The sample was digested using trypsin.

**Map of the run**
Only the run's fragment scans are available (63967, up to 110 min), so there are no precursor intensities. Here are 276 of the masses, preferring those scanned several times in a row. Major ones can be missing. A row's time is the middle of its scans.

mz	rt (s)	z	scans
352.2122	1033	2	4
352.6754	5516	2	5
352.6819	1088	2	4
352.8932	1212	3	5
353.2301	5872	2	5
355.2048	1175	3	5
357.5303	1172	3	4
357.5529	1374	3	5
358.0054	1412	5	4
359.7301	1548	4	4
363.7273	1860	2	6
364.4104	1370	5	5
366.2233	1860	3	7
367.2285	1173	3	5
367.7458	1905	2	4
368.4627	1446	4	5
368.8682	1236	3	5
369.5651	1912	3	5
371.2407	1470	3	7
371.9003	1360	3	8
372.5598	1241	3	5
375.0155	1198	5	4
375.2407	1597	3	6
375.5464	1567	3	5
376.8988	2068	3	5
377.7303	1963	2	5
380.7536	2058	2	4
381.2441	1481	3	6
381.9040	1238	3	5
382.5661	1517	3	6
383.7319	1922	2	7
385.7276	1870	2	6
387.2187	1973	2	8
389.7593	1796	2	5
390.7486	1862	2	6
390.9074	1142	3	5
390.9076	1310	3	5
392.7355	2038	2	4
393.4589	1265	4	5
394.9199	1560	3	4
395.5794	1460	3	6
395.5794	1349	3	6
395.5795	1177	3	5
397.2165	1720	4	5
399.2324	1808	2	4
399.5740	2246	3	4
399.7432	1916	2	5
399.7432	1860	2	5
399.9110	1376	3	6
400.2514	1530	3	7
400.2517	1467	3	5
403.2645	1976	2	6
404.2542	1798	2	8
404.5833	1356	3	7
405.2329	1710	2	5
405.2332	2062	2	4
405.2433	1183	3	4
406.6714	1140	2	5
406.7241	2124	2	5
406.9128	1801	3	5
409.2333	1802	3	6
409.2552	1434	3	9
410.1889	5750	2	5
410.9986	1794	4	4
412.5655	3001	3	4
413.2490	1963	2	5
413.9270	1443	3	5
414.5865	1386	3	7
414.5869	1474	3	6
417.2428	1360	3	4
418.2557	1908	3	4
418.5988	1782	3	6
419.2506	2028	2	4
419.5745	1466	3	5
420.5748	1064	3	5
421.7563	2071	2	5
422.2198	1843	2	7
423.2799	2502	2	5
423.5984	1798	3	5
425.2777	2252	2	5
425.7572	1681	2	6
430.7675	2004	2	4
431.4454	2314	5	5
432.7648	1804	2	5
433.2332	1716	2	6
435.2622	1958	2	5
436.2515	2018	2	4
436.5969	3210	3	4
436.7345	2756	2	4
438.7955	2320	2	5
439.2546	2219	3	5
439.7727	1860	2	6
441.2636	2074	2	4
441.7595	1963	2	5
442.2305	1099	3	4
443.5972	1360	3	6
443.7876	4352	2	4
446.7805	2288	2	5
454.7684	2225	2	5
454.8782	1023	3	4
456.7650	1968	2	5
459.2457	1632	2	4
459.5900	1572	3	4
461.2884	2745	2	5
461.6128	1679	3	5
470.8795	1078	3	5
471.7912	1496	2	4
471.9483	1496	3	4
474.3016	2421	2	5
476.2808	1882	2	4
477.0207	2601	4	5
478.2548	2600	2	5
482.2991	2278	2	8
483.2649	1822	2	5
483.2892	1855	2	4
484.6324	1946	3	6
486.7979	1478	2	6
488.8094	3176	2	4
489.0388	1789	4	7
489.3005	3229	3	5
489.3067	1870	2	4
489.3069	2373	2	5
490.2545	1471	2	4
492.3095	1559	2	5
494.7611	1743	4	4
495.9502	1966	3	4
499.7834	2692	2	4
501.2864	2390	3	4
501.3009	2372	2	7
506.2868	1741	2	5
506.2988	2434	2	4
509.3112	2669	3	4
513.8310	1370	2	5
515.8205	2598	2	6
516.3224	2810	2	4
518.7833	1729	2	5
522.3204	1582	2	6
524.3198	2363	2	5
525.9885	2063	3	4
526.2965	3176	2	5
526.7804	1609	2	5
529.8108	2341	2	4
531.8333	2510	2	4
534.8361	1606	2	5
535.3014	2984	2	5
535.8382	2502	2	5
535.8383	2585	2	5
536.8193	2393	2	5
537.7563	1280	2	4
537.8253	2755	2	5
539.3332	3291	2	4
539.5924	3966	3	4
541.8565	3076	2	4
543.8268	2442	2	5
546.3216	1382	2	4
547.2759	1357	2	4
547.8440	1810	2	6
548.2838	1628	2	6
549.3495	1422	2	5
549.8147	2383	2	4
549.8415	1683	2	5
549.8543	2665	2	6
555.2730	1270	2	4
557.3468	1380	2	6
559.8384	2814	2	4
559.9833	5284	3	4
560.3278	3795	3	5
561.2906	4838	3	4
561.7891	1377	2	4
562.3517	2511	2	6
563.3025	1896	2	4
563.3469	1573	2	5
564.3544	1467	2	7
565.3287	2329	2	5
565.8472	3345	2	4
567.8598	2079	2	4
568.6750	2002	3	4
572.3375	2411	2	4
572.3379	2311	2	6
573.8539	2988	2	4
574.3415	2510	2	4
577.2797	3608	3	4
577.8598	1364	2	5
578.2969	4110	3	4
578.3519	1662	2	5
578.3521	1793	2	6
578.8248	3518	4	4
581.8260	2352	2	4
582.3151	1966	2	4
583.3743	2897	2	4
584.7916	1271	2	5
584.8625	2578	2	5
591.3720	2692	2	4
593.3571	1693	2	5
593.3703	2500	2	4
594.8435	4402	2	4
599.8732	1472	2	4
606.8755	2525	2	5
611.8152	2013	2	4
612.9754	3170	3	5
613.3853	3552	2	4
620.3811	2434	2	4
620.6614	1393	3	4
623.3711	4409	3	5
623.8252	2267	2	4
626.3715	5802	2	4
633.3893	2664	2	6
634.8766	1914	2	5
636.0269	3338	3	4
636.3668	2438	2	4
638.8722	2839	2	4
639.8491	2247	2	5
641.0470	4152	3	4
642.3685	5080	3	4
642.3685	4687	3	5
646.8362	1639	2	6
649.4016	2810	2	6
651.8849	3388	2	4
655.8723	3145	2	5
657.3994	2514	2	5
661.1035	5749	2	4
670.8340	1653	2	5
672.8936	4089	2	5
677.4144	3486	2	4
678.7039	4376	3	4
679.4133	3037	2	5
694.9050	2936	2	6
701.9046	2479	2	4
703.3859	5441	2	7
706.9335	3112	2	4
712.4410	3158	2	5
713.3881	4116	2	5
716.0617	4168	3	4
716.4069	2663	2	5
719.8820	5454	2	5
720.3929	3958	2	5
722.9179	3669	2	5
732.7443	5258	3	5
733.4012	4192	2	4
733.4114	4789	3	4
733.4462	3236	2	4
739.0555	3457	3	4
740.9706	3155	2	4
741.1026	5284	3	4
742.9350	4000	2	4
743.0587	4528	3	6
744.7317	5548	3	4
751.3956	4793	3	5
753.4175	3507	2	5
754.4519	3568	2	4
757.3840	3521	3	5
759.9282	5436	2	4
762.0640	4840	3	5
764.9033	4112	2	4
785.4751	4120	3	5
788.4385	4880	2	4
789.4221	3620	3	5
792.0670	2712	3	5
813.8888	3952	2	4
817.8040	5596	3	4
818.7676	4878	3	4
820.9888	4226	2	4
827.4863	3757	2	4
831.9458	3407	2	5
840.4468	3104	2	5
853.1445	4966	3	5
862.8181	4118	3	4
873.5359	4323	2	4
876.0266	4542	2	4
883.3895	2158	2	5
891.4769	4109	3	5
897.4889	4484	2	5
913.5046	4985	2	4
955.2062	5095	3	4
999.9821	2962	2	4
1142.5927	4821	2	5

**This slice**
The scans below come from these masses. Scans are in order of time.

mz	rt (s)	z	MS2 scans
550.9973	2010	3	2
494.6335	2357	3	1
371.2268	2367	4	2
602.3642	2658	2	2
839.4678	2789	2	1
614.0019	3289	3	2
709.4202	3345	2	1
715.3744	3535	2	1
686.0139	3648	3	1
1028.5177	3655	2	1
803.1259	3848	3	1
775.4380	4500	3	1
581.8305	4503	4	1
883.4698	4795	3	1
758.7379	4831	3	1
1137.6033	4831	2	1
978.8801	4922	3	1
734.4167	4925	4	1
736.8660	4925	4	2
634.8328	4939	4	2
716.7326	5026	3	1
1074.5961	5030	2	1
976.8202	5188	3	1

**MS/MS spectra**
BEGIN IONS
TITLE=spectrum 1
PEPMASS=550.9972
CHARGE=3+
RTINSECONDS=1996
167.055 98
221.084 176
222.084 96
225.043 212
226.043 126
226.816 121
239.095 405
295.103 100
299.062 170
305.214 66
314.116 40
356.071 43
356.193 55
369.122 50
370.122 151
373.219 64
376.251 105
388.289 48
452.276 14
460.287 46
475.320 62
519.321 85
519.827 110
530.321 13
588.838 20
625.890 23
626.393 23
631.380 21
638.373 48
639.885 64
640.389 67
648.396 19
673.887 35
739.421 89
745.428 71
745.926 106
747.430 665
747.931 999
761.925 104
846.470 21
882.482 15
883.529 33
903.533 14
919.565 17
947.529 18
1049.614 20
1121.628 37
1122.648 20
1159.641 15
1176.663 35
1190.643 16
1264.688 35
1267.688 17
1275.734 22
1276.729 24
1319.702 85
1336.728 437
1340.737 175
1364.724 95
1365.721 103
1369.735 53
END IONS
Interpreted peaks: {"373.219": "y3 +PTR", "919.565": "y5 +NK(tmtpro)", "460.287": "y5++", "1176.663": "y7 +QQ(deam)", "588.838": "y7++", "1275.734": "y8 +V", "638.373": "y8++", "376.251": "b1 +(tmtpro)-A", "475.320": "b2 +V", "846.470": "b5 +QQ(deam)N", "639.885": "b6++ +K(tmtpro)", "356.193": "y3-NH3", "1159.641": "y7-NH3", "631.380": "b6-NH3++", "305.214": "intact tag", "640.389": "b6++ 13C", "1276.729": "y8 13C"}
Ranked matches:
1. (tmtpro)-AVQQ(deam)NK(tmtpro)PTR | about even, 50%
2. (tmtpro)-AVQ(deam)QNK(tmtpro)PTR | less likely, 10%
Too few site-determining ions to place the modification firmly.

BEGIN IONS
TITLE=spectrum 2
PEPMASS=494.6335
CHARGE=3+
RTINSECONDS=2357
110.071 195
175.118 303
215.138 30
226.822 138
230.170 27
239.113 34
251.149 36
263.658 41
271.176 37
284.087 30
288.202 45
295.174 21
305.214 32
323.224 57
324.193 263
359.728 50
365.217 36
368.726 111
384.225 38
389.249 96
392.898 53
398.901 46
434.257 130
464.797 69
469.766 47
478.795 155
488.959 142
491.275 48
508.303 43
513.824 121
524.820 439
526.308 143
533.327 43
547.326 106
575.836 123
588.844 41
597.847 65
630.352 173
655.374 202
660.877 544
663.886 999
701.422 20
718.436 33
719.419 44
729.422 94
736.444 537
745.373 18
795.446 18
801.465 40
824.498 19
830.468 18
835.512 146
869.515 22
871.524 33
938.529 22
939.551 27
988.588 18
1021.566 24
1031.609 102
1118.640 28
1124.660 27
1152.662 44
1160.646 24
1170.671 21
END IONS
Interpreted peaks: {"175.118": "y1 +R", "288.202": "y2 +L", "389.249": "y3 +T", "526.308": "y4 +H", "263.658": "y4++", "736.444": "y6 +PL", "368.726": "y6++", "835.512": "y7 +V", "524.820": "y9++ +GR", "434.257": "b1 +(tmtpro)-E", "491.275": "b2 +G", "324.193": "b3++ +R", "478.795": "b6++ +VPL", "547.326": "b7++ +H", "597.847": "b8++ +T", "271.176": "y2-NH3", "718.436": "y6-H2O", "719.419": "y6-NH3", "1031.609": "y9-NH3", "630.352": "b3-NH3", "729.422": "b4-NH3", "365.217": "b4-NH3++", "939.551": "b6-NH3", "588.844": "b8-H2O++", "488.959": "prec-NH3+++", "215.138": "TL internal", "239.113": "HT internal", "251.149": "LH internal", "110.071": "H immonium", "305.214": "intact tag"}
Ranked matches:
1. (tmtpro)-EGRVPLHTLR | almost certain, 99%

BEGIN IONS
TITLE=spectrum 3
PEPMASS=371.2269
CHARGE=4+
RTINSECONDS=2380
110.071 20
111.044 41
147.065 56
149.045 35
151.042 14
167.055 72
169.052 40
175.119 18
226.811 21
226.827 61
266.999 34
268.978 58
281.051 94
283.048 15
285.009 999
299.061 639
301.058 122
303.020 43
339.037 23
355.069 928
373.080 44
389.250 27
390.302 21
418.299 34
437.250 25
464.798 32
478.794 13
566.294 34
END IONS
Same neutral mass as scan 2, at another charge and at about the same time. Shared peaks include scan 2's b6++, y1 and y3.
Interpreted peaks: {"175.119": "y1 +R", "389.250": "y3 +TL", "478.794": "b6++", "110.071": "H immonium"}
Ranked matches:
1. (tmtpro)-EGRVPLHTLR | highly likely, 90%

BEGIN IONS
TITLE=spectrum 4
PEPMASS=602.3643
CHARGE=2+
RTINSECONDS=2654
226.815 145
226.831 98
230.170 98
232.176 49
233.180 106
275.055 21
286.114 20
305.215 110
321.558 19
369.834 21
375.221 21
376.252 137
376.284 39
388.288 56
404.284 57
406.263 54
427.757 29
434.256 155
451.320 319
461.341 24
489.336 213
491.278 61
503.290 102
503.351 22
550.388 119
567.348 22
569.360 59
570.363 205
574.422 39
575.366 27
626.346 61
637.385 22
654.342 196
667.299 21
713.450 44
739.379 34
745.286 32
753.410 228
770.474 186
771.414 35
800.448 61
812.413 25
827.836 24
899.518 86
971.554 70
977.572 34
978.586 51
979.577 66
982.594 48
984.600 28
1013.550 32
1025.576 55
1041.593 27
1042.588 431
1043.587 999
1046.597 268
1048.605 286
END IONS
Interpreted peaks: no ion series assigned
Ranked matches: no confident match

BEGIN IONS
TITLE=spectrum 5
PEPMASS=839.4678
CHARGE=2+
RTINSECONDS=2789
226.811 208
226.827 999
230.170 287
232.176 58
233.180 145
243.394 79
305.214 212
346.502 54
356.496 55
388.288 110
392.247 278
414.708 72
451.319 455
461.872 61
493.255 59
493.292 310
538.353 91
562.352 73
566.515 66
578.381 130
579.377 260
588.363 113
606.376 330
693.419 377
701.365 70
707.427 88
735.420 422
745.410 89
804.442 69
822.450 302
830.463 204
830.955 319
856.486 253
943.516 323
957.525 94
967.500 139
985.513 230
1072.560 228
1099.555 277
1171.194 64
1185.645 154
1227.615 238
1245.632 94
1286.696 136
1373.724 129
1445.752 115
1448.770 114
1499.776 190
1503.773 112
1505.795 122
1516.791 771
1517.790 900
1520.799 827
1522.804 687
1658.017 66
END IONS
Interpreted peaks: {"451.319": "y1 +K(tmtpro)", "579.377": "y2 +Q", "693.419": "y3 +N", "856.486": "y4 +Y", "943.516": "y5 +S", "1072.560": "y6 +E", "1185.645": "y7 +I", "1286.696": "y8 +T", "392.247": "b1 +(tmtpro)-S", "493.292": "b2 +T", "606.376": "b3 +I", "735.420": "b4 +E", "822.450": "b5 +S", "985.513": "b6 +Y", "1099.555": "b7 +N", "1227.615": "b8 +Q", "562.352": "y2-NH3", "588.363": "b3-H2O", "804.442": "b5-H2O", "967.500": "b6-H2O", "578.381": "a3", "707.427": "a4", "957.525": "a6", "830.463": "prec-H2O++", "830.955": "prec-NH3++", "305.214": "intact tag"}
Ranked matches:
1. (tmtpro)-STIESYNQK(tmtpro) | almost certain, 99%

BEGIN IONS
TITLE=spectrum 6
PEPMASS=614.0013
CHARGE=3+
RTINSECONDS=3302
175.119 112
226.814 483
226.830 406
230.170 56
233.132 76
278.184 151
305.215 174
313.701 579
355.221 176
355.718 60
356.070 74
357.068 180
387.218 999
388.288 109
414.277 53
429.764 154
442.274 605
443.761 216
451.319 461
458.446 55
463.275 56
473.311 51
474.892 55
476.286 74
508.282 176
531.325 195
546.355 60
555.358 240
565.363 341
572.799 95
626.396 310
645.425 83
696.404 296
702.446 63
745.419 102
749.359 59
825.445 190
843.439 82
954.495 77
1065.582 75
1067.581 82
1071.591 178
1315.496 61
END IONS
Interpreted peaks: {"451.319": "y1 +K(tmtpro)", "565.363": "y2 +N", "696.404": "y3 +M", "825.445": "y4 +E", "954.495": "y5 +E", "1067.581": "y6 +L", "442.274": "b1 +(tmtpro)-H", "555.358": "b2 +I", "278.184": "b2++", "626.396": "b3 +A", "313.701": "b3++", "387.218": "b4++ +M(ox)", "443.761": "b5++ +L", "508.282": "b6++ +E", "572.799": "b7++ +E", "414.277": "a1", "305.215": "intact tag"}
Ranked matches:
1. (tmtpro)-HIAM(ox)LEEMNK(tmtpro) | almost certain, 99%

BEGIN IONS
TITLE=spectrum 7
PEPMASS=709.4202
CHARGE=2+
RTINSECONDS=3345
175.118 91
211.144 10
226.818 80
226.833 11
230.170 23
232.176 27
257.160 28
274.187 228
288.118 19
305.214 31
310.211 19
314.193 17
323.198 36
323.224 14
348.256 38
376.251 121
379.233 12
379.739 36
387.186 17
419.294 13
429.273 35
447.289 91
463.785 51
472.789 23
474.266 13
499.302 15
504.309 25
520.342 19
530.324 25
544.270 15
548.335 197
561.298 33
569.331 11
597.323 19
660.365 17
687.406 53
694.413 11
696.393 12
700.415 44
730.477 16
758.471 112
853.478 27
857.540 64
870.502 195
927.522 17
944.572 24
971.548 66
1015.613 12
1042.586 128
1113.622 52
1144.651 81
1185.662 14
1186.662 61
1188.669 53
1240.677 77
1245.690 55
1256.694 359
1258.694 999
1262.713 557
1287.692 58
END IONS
Interpreted peaks: {"175.118": "y1 +R", "274.187": "y2 +V", "474.266": "y4 +AE", "561.298": "y5 +S", "660.365": "y6 +V", "870.502": "y8 +PL", "971.548": "y9 +T", "1042.586": "y10 +A", "376.251": "b1 +(tmtpro)-A", "447.289": "b2 +A", "548.335": "b3 +T", "758.471": "b5 +PL", "857.540": "b6 +V", "944.572": "b7 +S", "1015.613": "b8 +A", "1144.651": "b9 +E", "257.160": "y2-NH3", "544.270": "y5-NH3", "853.478": "y8-NH3", "429.273": "b2-H2O", "530.324": "b3-H2O", "348.256": "a1", "419.294": "a2", "520.342": "a3", "730.477": "a5", "700.415": "prec-H2O++", "288.118": "SAE internal", "310.211": "PLV internal", "387.186": "VSAE internal", "597.323": "PLVSAE internal", "305.214": "intact tag"}
Ranked matches:
1. (tmtpro)-AATPLVSAEVR | almost certain, 99%

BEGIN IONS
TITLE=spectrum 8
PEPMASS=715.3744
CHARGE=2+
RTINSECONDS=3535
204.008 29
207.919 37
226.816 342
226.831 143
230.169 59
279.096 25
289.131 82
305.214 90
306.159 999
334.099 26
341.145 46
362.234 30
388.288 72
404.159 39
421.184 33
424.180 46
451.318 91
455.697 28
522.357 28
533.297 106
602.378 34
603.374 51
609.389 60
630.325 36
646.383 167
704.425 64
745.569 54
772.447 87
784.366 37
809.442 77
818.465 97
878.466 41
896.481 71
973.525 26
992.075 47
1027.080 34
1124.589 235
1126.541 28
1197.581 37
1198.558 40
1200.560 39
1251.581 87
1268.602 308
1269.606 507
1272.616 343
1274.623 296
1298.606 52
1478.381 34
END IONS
Interpreted peaks: {"306.159": "y2 +MR", "421.184": "y3 +D", "784.366": "y6 +YSI", "362.234": "b1 +(tmtpro)-G", "533.297": "b3 +GN", "646.383": "b4 +I", "809.442": "b5 +Y", "896.481": "b6 +S", "1124.589": "b8 +ID", "289.131": "y2-NH3", "404.159": "y3-NH3", "878.466": "b6-H2O", "305.214": "intact tag"}
Ranked matches:
1. (tmtpro)-GGNIYSIDMR | almost certain, 99%
Probably mixed in: (tmtpro)-QAVTNPENTIYSAK(tmtpro), charge 3, m/z 715.40; its peaks: y1 451.318, y2 522.357, b3 603.374, y3 609.389, b4 704.425, y4 772.447, b5 818.465

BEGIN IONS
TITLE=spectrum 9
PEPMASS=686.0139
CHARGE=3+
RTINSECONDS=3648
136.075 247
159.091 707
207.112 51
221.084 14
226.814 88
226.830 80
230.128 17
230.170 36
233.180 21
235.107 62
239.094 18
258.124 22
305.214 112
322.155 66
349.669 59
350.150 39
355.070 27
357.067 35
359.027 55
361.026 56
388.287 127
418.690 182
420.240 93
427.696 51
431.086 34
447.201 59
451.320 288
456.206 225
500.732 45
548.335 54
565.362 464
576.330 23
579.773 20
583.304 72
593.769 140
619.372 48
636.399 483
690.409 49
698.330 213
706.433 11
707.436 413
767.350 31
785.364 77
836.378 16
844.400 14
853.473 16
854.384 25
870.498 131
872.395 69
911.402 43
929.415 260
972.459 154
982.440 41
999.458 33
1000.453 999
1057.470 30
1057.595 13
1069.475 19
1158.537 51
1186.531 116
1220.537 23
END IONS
Interpreted peaks: {"451.320": "y1 +K(tmtpro)", "565.362": "y2 +N", "636.399": "y3 +A", "707.436": "y4 +A", "870.498": "y5 +Y", "420.240": "b1 +(tmtpro)-D", "583.304": "b2 +Y", "698.330": "b3 +D", "785.364": "b4 +S", "872.395": "b5 +S", "929.415": "b6 +G", "1000.453": "b7 +A", "1186.531": "b8 +W", "548.335": "y2-NH3", "619.372": "y3-NH3", "690.409": "y4-NH3", "853.473": "y5-NH3", "767.350": "b4-H2O", "854.384": "b5-H2O", "911.402": "b6-H2O", "982.440": "b7-H2O", "844.400": "a5", "972.459": "a7", "1158.537": "a8", "207.112": "YA-CO internal", "230.128": "AW-CO internal", "235.107": "YA internal", "258.124": "AW internal", "322.155": "WY-CO internal", "350.150": "WY internal", "136.075": "Y immonium", "159.091": "W immonium", "305.214": "intact tag"}
Ranked matches:
1. (tmtpro)-DYDSSGAWYAANK(tmtpro) | almost certain, 99%

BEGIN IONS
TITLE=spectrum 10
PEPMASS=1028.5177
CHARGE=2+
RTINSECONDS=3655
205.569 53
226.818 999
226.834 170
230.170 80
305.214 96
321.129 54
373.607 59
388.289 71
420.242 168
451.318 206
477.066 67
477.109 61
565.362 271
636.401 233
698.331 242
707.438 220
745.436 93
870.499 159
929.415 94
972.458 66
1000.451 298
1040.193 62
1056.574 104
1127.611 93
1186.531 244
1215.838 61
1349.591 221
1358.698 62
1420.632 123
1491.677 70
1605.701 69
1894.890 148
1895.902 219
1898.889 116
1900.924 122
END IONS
The same neutral mass as scan 9, in a different charge state and at about the same time. Recurring here: that scan's b6, b7, b8, y1, y2, y3, y4 and y5.
Interpreted peaks: {"451.318": "y1 +K(tmtpro)", "565.362": "y2 +N", "636.401": "y3 +A", "707.438": "y4 +A", "870.499": "y5 +Y", "1056.574": "y6 +W", "1127.611": "y7 +A", "1358.698": "y10 +SSG", "420.242": "b1 +(tmtpro)-D", "698.331": "b3 +YD", "929.415": "b6 +SSG", "1000.451": "b7 +A", "1186.531": "b8 +W", "1349.591": "b9 +Y", "1420.632": "b10 +A", "1491.677": "b11 +A", "1605.701": "b12 +N", "972.458": "a7", "305.214": "intact tag"}
Ranked matches:
1. (tmtpro)-DYDSSGAWYAANK(tmtpro) | almost certain, 99%

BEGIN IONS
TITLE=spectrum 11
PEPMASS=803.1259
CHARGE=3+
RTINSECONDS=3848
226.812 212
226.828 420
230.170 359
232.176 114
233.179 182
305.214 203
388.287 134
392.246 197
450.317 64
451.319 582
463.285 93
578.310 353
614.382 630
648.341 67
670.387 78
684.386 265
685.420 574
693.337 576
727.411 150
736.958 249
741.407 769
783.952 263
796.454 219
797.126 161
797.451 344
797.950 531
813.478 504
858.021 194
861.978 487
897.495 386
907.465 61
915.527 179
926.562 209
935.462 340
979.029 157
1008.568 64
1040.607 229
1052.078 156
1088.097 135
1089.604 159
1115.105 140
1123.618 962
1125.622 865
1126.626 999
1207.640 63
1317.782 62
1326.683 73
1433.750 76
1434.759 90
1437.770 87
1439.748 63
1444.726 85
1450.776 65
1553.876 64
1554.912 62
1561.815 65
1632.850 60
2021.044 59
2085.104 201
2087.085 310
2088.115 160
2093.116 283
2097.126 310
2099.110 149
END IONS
Interpreted peaks: {"451.319": "y1 +K(tmtpro)", "614.382": "y2 +Y", "685.420": "y3 +A", "813.478": "y4 +Q", "926.562": "y5 +I", "1040.607": "y6 +N", "736.958": "y7++ +K(tmtpro)", "858.021": "y9++ +LE", "915.527": "y10++ +D", "1008.568": "y12++ +AD", "392.246": "b1 +(tmtpro)-S", "463.285": "b2 +A", "578.310": "b3 +D", "693.337": "b4 +D", "935.462": "b6 +LE", "684.386": "b7++ +K(tmtpro)", "741.407": "b8++ +N", "797.950": "b9++ +I", "861.978": "b10++ +Q", "897.495": "b11++ +A", "979.029": "b12++ +Y", "796.454": "y4-NH3", "907.465": "a6", "797.126": "prec-H2O+++", "797.451": "prec-NH3+++", "305.214": "intact tag"}
Ranked matches:
1. (tmtpro)-SADDLEK(tmtpro)NIQAYK(tmtpro) | almost certain, 99%

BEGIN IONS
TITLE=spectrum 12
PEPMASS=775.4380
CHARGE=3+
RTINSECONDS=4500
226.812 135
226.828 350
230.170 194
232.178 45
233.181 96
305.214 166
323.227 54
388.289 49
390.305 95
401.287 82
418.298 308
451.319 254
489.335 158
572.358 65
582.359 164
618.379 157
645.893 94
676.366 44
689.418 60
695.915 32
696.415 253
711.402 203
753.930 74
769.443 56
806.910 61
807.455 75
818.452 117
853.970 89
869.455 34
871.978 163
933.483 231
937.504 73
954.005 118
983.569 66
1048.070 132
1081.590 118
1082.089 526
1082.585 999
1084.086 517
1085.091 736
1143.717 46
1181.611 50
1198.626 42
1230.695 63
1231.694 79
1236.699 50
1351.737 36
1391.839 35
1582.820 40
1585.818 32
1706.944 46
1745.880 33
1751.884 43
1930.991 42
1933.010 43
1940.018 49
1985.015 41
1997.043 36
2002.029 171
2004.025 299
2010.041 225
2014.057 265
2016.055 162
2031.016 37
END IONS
Interpreted peaks: {"451.319": "y1 +K(tmtpro)", "582.359": "y2 +M", "711.402": "y3 +E", "1143.717": "y4 +K(tmtpro)", "572.358": "y4++", "645.893": "y5++ +F", "1391.839": "y6 +T", "696.415": "y6++", "753.930": "y7++ +D", "1706.944": "y9 +AE", "853.970": "y9++", "954.005": "y11++ +AE", "418.298": "b1 +(tmtpro)-L", "489.335": "b2 +A", "618.379": "b3 +E", "689.418": "b4 +A", "818.452": "b5 +E", "933.483": "b6 +D", "1181.611": "b8 +TF", "807.455": "b9++ +K(tmtpro)", "871.978": "b10++ +E", "937.504": "b11++ +M", "390.305": "a1", "769.443": "prec-H2O+++", "305.214": "intact tag"}
Ranked matches:
1. (tmtpro)-LAEAEDTFK(tmtpro)EMK(tmtpro) | almost certain, 99%

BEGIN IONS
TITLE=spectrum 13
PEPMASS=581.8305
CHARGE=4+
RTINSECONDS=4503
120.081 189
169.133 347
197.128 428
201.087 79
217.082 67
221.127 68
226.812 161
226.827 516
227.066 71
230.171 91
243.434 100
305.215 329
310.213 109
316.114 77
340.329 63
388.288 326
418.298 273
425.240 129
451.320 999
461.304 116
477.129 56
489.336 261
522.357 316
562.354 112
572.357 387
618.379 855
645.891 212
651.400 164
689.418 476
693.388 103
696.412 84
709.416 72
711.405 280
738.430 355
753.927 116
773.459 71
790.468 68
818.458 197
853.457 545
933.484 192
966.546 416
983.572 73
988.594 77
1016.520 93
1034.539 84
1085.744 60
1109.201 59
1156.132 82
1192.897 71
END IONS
The same neutral mass as scan 12, at another charge and at about the same time. Recurring here: that scan's b5, b6, y1, y3, y4++, y5++, y6++ and y7++.
Interpreted peaks: {"451.320": "y1 +K(tmtpro)", "711.405": "y3 +EM", "572.357": "y4++ +K(tmtpro)", "645.891": "y5++ +F", "696.412": "y6++ +T", "753.927": "y7++ +D", "418.298": "b1 +(tmtpro)-L", "489.336": "b2 +A", "618.379": "b3 +E", "689.418": "b4 +A", "818.458": "b5 +E", "933.484": "b6 +D", "1034.539": "b7 +T", "693.388": "y3-H2O", "1016.520": "b7-H2O", "790.468": "a5", "201.087": "AE internal", "217.082": "DT internal", "316.114": "AED internal", "562.354": "K(tmtpro)E internal", "709.416": "FK(tmtpro)E internal", "120.081": "F immonium", "305.215": "intact tag"}
Ranked matches:
1. (tmtpro)-LAEAEDTFK(tmtpro)EMK(tmtpro) | almost certain, 99%

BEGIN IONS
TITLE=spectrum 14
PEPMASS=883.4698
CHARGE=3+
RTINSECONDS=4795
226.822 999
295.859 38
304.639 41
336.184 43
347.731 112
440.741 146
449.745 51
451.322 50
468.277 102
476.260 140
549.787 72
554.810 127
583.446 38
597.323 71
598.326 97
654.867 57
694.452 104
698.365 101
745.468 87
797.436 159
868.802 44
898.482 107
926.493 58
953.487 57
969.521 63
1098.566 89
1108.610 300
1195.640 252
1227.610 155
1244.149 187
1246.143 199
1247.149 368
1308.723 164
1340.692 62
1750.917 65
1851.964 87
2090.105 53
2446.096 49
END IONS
Interpreted peaks: {"694.452": "y3 +K(tmtpro)SR", "347.731": "y3++", "1108.610": "y7", "554.810": "y7++", "1195.640": "y8 +S", "598.326": "y8++", "1308.723": "y9 +L", "654.867": "y9++", "1750.917": "y13", "1851.964": "y14 +T", "926.493": "y14++", "468.277": "b1 +(tmtpro)-Y", "597.323": "b2 +E", "698.365": "b3 +T", "797.436": "b4 +V", "898.482": "b5 +T", "969.521": "b6 +A", "1098.566": "b7 +E", "1227.610": "b8 +E", "1340.692": "b9 +L"}
Ranked matches:
1. (tmtpro)-YETVTAEELLSPMADK(tmtpro)SR | highly likely, 90%

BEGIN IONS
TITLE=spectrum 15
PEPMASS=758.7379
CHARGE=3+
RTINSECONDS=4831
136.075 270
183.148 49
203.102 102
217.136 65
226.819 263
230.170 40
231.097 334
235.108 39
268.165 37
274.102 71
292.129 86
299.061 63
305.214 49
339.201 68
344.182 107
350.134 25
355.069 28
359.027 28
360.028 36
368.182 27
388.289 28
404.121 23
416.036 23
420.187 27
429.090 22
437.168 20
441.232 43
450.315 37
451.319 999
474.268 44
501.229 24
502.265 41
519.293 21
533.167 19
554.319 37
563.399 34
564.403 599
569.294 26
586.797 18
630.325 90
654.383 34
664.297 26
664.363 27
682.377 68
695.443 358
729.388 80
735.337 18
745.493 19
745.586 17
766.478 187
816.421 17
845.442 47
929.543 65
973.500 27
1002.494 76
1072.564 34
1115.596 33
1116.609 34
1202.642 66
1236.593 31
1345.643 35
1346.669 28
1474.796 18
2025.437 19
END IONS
Interpreted peaks: {"451.319": "y1 +K(tmtpro)", "564.403": "y2 +I", "695.443": "y3 +M", "766.478": "y4 +A", "929.543": "y5 +Y", "1115.596": "y7 +GE", "1202.642": "y8 +S", "231.097": "b2 +TE", "344.182": "b3 +L", "441.232": "b4 +P", "554.319": "b5 +I", "682.377": "b7 +GA", "845.442": "b8 +Y", "973.500": "b9 +Q", "1072.564": "b10 +V", "1345.643": "b13 +SGE", "664.363": "b7-H2O", "203.102": "a2", "654.383": "a7", "235.108": "AY internal", "268.165": "PIG internal", "274.102": "SGE internal", "292.129": "YQ internal", "339.201": "PIGA internal", "350.134": "GEY internal", "420.187": "GAYQ internal", "437.168": "SGEY internal", "502.265": "PIGAY internal", "630.325": "PIGAYQ internal", "136.075": "Y immonium", "305.214": "intact tag", "1116.609": "y7 13C"}
Ranked matches:
1. TELPIGAYQVSGEYAMIK(tmtpro) | about even, 50%
2. TELPLGAYQVSGEYAMIK(tmtpro) | about even, 50%
The sequence fits with Ile and with Leu.

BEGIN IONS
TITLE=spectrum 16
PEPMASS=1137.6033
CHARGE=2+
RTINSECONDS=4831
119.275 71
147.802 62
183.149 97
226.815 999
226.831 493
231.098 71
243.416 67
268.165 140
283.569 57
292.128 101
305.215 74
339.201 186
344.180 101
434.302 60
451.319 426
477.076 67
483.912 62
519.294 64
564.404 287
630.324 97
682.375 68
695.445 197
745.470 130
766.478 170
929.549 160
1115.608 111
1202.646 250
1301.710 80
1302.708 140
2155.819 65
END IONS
Interpreted peaks: {"451.319": "y1 +K(tmtpro)", "564.404": "y2 +I", "695.445": "y3 +M", "766.478": "y4 +A", "929.549": "y5 +Y", "1115.608": "y7 +GE", "1202.646": "y8 +S", "1301.710": "y9 +V", "231.098": "b2 +TE", "344.180": "b3 +L", "682.375": "b7", "268.165": "PIG internal", "292.128": "GAY internal", "339.201": "PIGA internal", "630.324": "PIGAYQ internal", "305.215": "intact tag"}
Ranked matches:
1. TELPIGAYQVSGEYAMIK(tmtpro) | about even, 50%
2. TELPLGAYQVSGEYAMIK(tmtpro) | about even, 50%
The sequence fits with Ile and with Leu.

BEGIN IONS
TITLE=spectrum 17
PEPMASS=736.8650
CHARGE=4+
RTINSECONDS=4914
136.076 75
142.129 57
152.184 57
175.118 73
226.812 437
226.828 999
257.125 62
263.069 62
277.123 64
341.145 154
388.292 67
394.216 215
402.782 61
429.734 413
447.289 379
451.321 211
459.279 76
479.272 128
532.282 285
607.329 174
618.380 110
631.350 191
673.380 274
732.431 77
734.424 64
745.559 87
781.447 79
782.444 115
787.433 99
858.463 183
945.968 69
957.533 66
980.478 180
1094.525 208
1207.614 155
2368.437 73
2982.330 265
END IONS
Interpreted peaks: {"175.118": "y1 +R", "532.282": "y6", "631.350": "y7 +V", "980.478": "y10 +GYE", "1094.525": "y11 +N", "1207.614": "y12 +I", "447.289": "b2 +(tmtpro)-AA", "673.380": "b4 +PE", "787.433": "b5 +N", "858.463": "b6 +A", "957.533": "b7 +V", "257.125": "ANA internal", "341.145": "PEN internal", "136.076": "Y immonium"}
Ranked matches:
1. (tmtpro)-AAPENAVANAYDM(ox)VINGYEVGGGSVR | highly likely, 90%

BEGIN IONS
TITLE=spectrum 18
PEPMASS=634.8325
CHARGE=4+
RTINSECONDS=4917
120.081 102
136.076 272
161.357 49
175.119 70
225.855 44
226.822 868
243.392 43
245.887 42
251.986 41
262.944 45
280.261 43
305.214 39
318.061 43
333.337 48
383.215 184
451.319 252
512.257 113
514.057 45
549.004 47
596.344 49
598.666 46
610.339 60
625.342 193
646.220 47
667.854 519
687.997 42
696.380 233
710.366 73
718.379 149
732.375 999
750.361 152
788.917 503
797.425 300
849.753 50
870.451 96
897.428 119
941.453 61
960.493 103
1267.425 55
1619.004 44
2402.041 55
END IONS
Interpreted peaks: {"175.119": "y1 +R", "383.215": "y3 +HA", "512.257": "y4 +E", "625.342": "y5 +L", "696.380": "y6 +A", "797.425": "y7 +T", "960.493": "y8 +Y", "610.339": "b8++", "667.854": "b9++ +D", "732.375": "b10++ +E", "788.917": "b11++ +L", "870.451": "b12++ +Y", "120.081": "F immonium", "136.076": "Y immonium", "305.214": "intact tag"}
Ranked matches:
1. (tmtpro)-N(deam)AFRPQTVDELYTALEHAR | more likely than not, 70%
2. (tmtpro)-NAFRPQ(deam)TVDELYTALEHAR | less likely, 25%
Too few site-determining ions to place the modification firmly.

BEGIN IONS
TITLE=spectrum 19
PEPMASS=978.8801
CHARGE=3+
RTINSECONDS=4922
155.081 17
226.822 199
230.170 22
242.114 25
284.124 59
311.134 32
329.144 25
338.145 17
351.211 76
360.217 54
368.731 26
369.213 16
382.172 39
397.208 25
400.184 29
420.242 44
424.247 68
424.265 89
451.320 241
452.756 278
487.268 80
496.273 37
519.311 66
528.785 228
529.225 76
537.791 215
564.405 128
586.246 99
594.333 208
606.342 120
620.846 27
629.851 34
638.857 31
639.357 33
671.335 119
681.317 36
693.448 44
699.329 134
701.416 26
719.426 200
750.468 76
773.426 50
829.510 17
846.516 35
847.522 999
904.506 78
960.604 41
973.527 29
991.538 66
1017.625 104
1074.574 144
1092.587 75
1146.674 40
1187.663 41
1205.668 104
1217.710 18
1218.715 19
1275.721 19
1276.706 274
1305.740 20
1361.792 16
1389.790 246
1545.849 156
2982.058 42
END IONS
Interpreted peaks: {"451.320": "y1 +K(tmtpro)", "564.405": "y2 +I", "693.448": "y3 +E", "750.468": "y4 +G", "847.522": "y5 +P", "424.265": "y5++", "960.604": "y6 +L", "1017.625": "y7 +G", "1146.674": "y8 +E", "1217.710": "y9 +A", "1545.849": "y13", "773.426": "y13++", "420.242": "b1 +(tmtpro)-D", "519.311": "b2 +V", "606.342": "b3 +S", "719.426": "b4 +L", "904.506": "b6 +QG", "991.538": "b7 +S", "1092.587": "b8 +T", "1205.668": "b9 +L", "1276.706": "b10 +A", "1389.790": "b11 +L", "829.510": "y5-H2O", "701.416": "b4-H2O", "973.527": "b7-H2O", "1074.574": "b8-H2O", "1187.663": "b9-H2O", "1361.792": "a11", "155.081": "PG internal", "242.114": "PGS internal", "284.124": "PGE internal", "329.144": "PGSS internal", "397.208": "EGLP internal", "400.184": "PGSSA internal", "529.225": "PGSSAE internal", "1218.715": "y9 13C"}
Ranked matches:
1. (tmtpro)-DVSLQGSTLALPGSSAEGLPGEIK(tmtpro) | almost certain, 99%

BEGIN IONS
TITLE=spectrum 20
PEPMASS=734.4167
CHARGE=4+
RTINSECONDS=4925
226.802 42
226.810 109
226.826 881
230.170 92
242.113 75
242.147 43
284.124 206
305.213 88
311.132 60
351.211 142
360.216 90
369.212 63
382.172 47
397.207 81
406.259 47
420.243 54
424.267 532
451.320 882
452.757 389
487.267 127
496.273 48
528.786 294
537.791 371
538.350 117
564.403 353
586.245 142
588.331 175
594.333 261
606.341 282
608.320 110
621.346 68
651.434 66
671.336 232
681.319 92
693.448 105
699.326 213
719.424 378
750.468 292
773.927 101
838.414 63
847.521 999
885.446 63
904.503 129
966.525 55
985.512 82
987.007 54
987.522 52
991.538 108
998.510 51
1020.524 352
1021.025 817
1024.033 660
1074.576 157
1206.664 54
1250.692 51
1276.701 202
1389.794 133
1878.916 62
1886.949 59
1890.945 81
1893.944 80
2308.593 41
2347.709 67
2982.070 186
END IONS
The same neutral mass as scan 19, at another charge and at about the same time. Shared peaks include scan 19's b10, b11, y1, y2, y3, y4, y5 and y5++.
Interpreted peaks: {"451.320": "y1 +K(tmtpro)", "564.403": "y2 +I", "693.448": "y3 +E", "750.468": "y4 +G", "847.521": "y5 +P", "424.267": "y5++", "420.243": "b1 +(tmtpro)-D", "606.341": "b3 +VS", "719.424": "b4 +L", "904.503": "b6 +QG", "991.538": "b7 +S", "1276.701": "b10 +TLA", "1389.794": "b11 +L", "588.331": "b3-H2O", "1074.576": "b8-H2O", "242.113": "PGS internal", "284.124": "PGE internal", "397.207": "EGLP internal", "305.213": "intact tag"}
Ranked matches:
1. (tmtpro)-DVSLQGSTLALPGSSAEGLPGEIK(tmtpro) | highly likely, 90%

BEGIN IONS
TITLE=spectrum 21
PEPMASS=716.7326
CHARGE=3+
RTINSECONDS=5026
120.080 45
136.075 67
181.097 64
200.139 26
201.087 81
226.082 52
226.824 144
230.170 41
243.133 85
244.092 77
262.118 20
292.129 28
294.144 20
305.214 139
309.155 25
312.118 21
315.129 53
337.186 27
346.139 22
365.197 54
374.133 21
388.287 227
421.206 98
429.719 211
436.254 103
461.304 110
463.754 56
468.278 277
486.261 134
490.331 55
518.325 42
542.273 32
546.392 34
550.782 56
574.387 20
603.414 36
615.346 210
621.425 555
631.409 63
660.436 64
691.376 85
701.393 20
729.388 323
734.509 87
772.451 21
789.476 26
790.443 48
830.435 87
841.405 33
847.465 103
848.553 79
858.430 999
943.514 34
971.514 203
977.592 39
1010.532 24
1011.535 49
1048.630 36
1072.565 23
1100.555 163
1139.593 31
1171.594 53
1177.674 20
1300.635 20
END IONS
Interpreted peaks: {"621.425": "y3 +K(tmtpro)GL", "734.509": "y4 +I", "848.553": "y5 +N", "977.592": "y6 +E", "1048.630": "y7 +A", "1177.674": "y8 +E", "468.278": "b1 +(tmtpro)-Y", "615.346": "b2 +F", "729.388": "b3 +N", "858.430": "b4 +E", "971.514": "b5 +L", "1100.555": "b6 +E", "1171.594": "b7 +A", "1300.635": "b8 +E", "603.414": "y3-H2O", "841.405": "b4-NH3", "701.393": "a3", "830.435": "a4", "943.514": "a5", "1072.565": "a6", "201.087": "EA internal", "226.082": "NE-H2O internal", "243.133": "EL internal", "244.092": "NE internal", "262.118": "FN internal", "315.129": "AEN internal", "490.331": "K(tmtpro)G internal", "546.392": "IK(tmtpro) internal", "660.436": "NIK(tmtpro) internal", "789.476": "ENIK(tmtpro) internal", "120.080": "F immonium", "136.075": "Y immonium", "305.214": "intact tag"}
Ranked matches:
1. (tmtpro)-YFNELEAENIK(tmtpro)GL | almost certain, 99%

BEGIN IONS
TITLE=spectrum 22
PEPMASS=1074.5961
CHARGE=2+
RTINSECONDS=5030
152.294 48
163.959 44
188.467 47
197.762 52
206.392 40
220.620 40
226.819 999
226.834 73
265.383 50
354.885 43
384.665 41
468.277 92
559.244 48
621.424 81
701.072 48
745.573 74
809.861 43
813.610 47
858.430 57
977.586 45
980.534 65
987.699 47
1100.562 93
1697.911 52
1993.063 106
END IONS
The same neutral mass as scan 21, at another charge and at about the same time. Shared peaks include that scan's b1, b4, b6, y3 and y6.
Interpreted peaks: {"621.424": "y3 +K(tmtpro)GL", "977.586": "y6 +ENI", "468.277": "b1 +(tmtpro)-Y", "858.430": "b4 +FNE", "1100.562": "b6 +LE", "980.534": "b11++"}
Ranked matches:
1. (tmtpro)-YFNELEAENIK(tmtpro)GL | almost certain, 99%

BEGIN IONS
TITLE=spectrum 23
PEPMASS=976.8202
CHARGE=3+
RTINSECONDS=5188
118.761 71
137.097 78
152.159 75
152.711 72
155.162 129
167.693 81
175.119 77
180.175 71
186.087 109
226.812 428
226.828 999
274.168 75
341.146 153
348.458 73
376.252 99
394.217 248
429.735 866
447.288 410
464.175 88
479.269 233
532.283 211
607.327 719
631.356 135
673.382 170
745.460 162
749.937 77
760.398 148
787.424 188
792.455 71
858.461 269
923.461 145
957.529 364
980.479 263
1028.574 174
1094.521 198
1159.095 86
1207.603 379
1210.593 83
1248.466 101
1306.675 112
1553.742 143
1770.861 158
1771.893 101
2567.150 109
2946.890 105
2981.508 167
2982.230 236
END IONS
Compared with scan 17, the neutral mass is about 15.99 Da lighter. Shared peaks include that scan's b6, b7, y1, y6, y7, y10, y11 and y12.
Interpreted peaks: {"175.119": "y1 +R", "532.283": "y6", "631.356": "y7 +V", "760.398": "y8 +E", "923.461": "y9 +Y", "980.479": "y10 +G", "1094.521": "y11 +N", "1207.603": "y12 +I", "1306.675": "y13 +V", "376.252": "b1 +(tmtpro)-A", "447.288": "b2 +A", "673.382": "b4 +PE", "787.424": "b5 +N", "858.461": "b6 +A", "957.529": "b7 +V", "1028.574": "b8 +A", "341.146": "PEN internal", "464.175": "NAYD internal"}
Ranked matches:
1. (tmtpro)-AAPENAVANAYDMVINGYEVGGGSVR | almost certain, 99%

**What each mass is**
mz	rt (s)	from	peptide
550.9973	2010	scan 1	(tmtpro)-AVQQ(deam)NK(tmtpro)PTR (only a guess)
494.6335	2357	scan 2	(tmtpro)-EGRVPLHTLR
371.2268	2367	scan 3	(tmtpro)-EGRVPLHTLR
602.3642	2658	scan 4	unassigned
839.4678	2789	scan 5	(tmtpro)-STIESYNQK(tmtpro)
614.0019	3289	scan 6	(tmtpro)-HIAM(ox)LEEMNK(tmtpro)
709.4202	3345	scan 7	(tmtpro)-AATPLVSAEVR
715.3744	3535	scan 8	(tmtpro)-GGNIYSIDMR
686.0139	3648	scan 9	(tmtpro)-DYDSSGAWYAANK(tmtpro)
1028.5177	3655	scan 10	(tmtpro)-DYDSSGAWYAANK(tmtpro)
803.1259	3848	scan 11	(tmtpro)-SADDLEK(tmtpro)NIQAYK(tmtpro)
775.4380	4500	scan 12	(tmtpro)-LAEAEDTFK(tmtpro)EMK(tmtpro)
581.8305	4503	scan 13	(tmtpro)-LAEAEDTFK(tmtpro)EMK(tmtpro)
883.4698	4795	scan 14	(tmtpro)-YETVTAEELLSPMADK(tmtpro)SR
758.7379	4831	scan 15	TELPIGAYQVSGEYAMIK(tmtpro) (I or L uncertain)
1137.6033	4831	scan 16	TELPIGAYQVSGEYAMIK(tmtpro) (I or L uncertain)
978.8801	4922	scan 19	(tmtpro)-DVSLQGSTLALPGSSAEGLPGEIK(tmtpro)
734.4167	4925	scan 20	(tmtpro)-DVSLQGSTLALPGSSAEGLPGEIK(tmtpro)
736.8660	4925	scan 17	(tmtpro)-AAPENAVANAYDM(ox)VINGYEVGGGSVR
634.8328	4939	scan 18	(tmtpro)-N(deam)AFRPQTVDELYTALEHAR (site uncertain)
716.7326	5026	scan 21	(tmtpro)-YFNELEAENIK(tmtpro)GL
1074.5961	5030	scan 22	(tmtpro)-YFNELEAENIK(tmtpro)GL
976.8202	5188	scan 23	(tmtpro)-AAPENAVANAYDMVINGYEVGGGSVR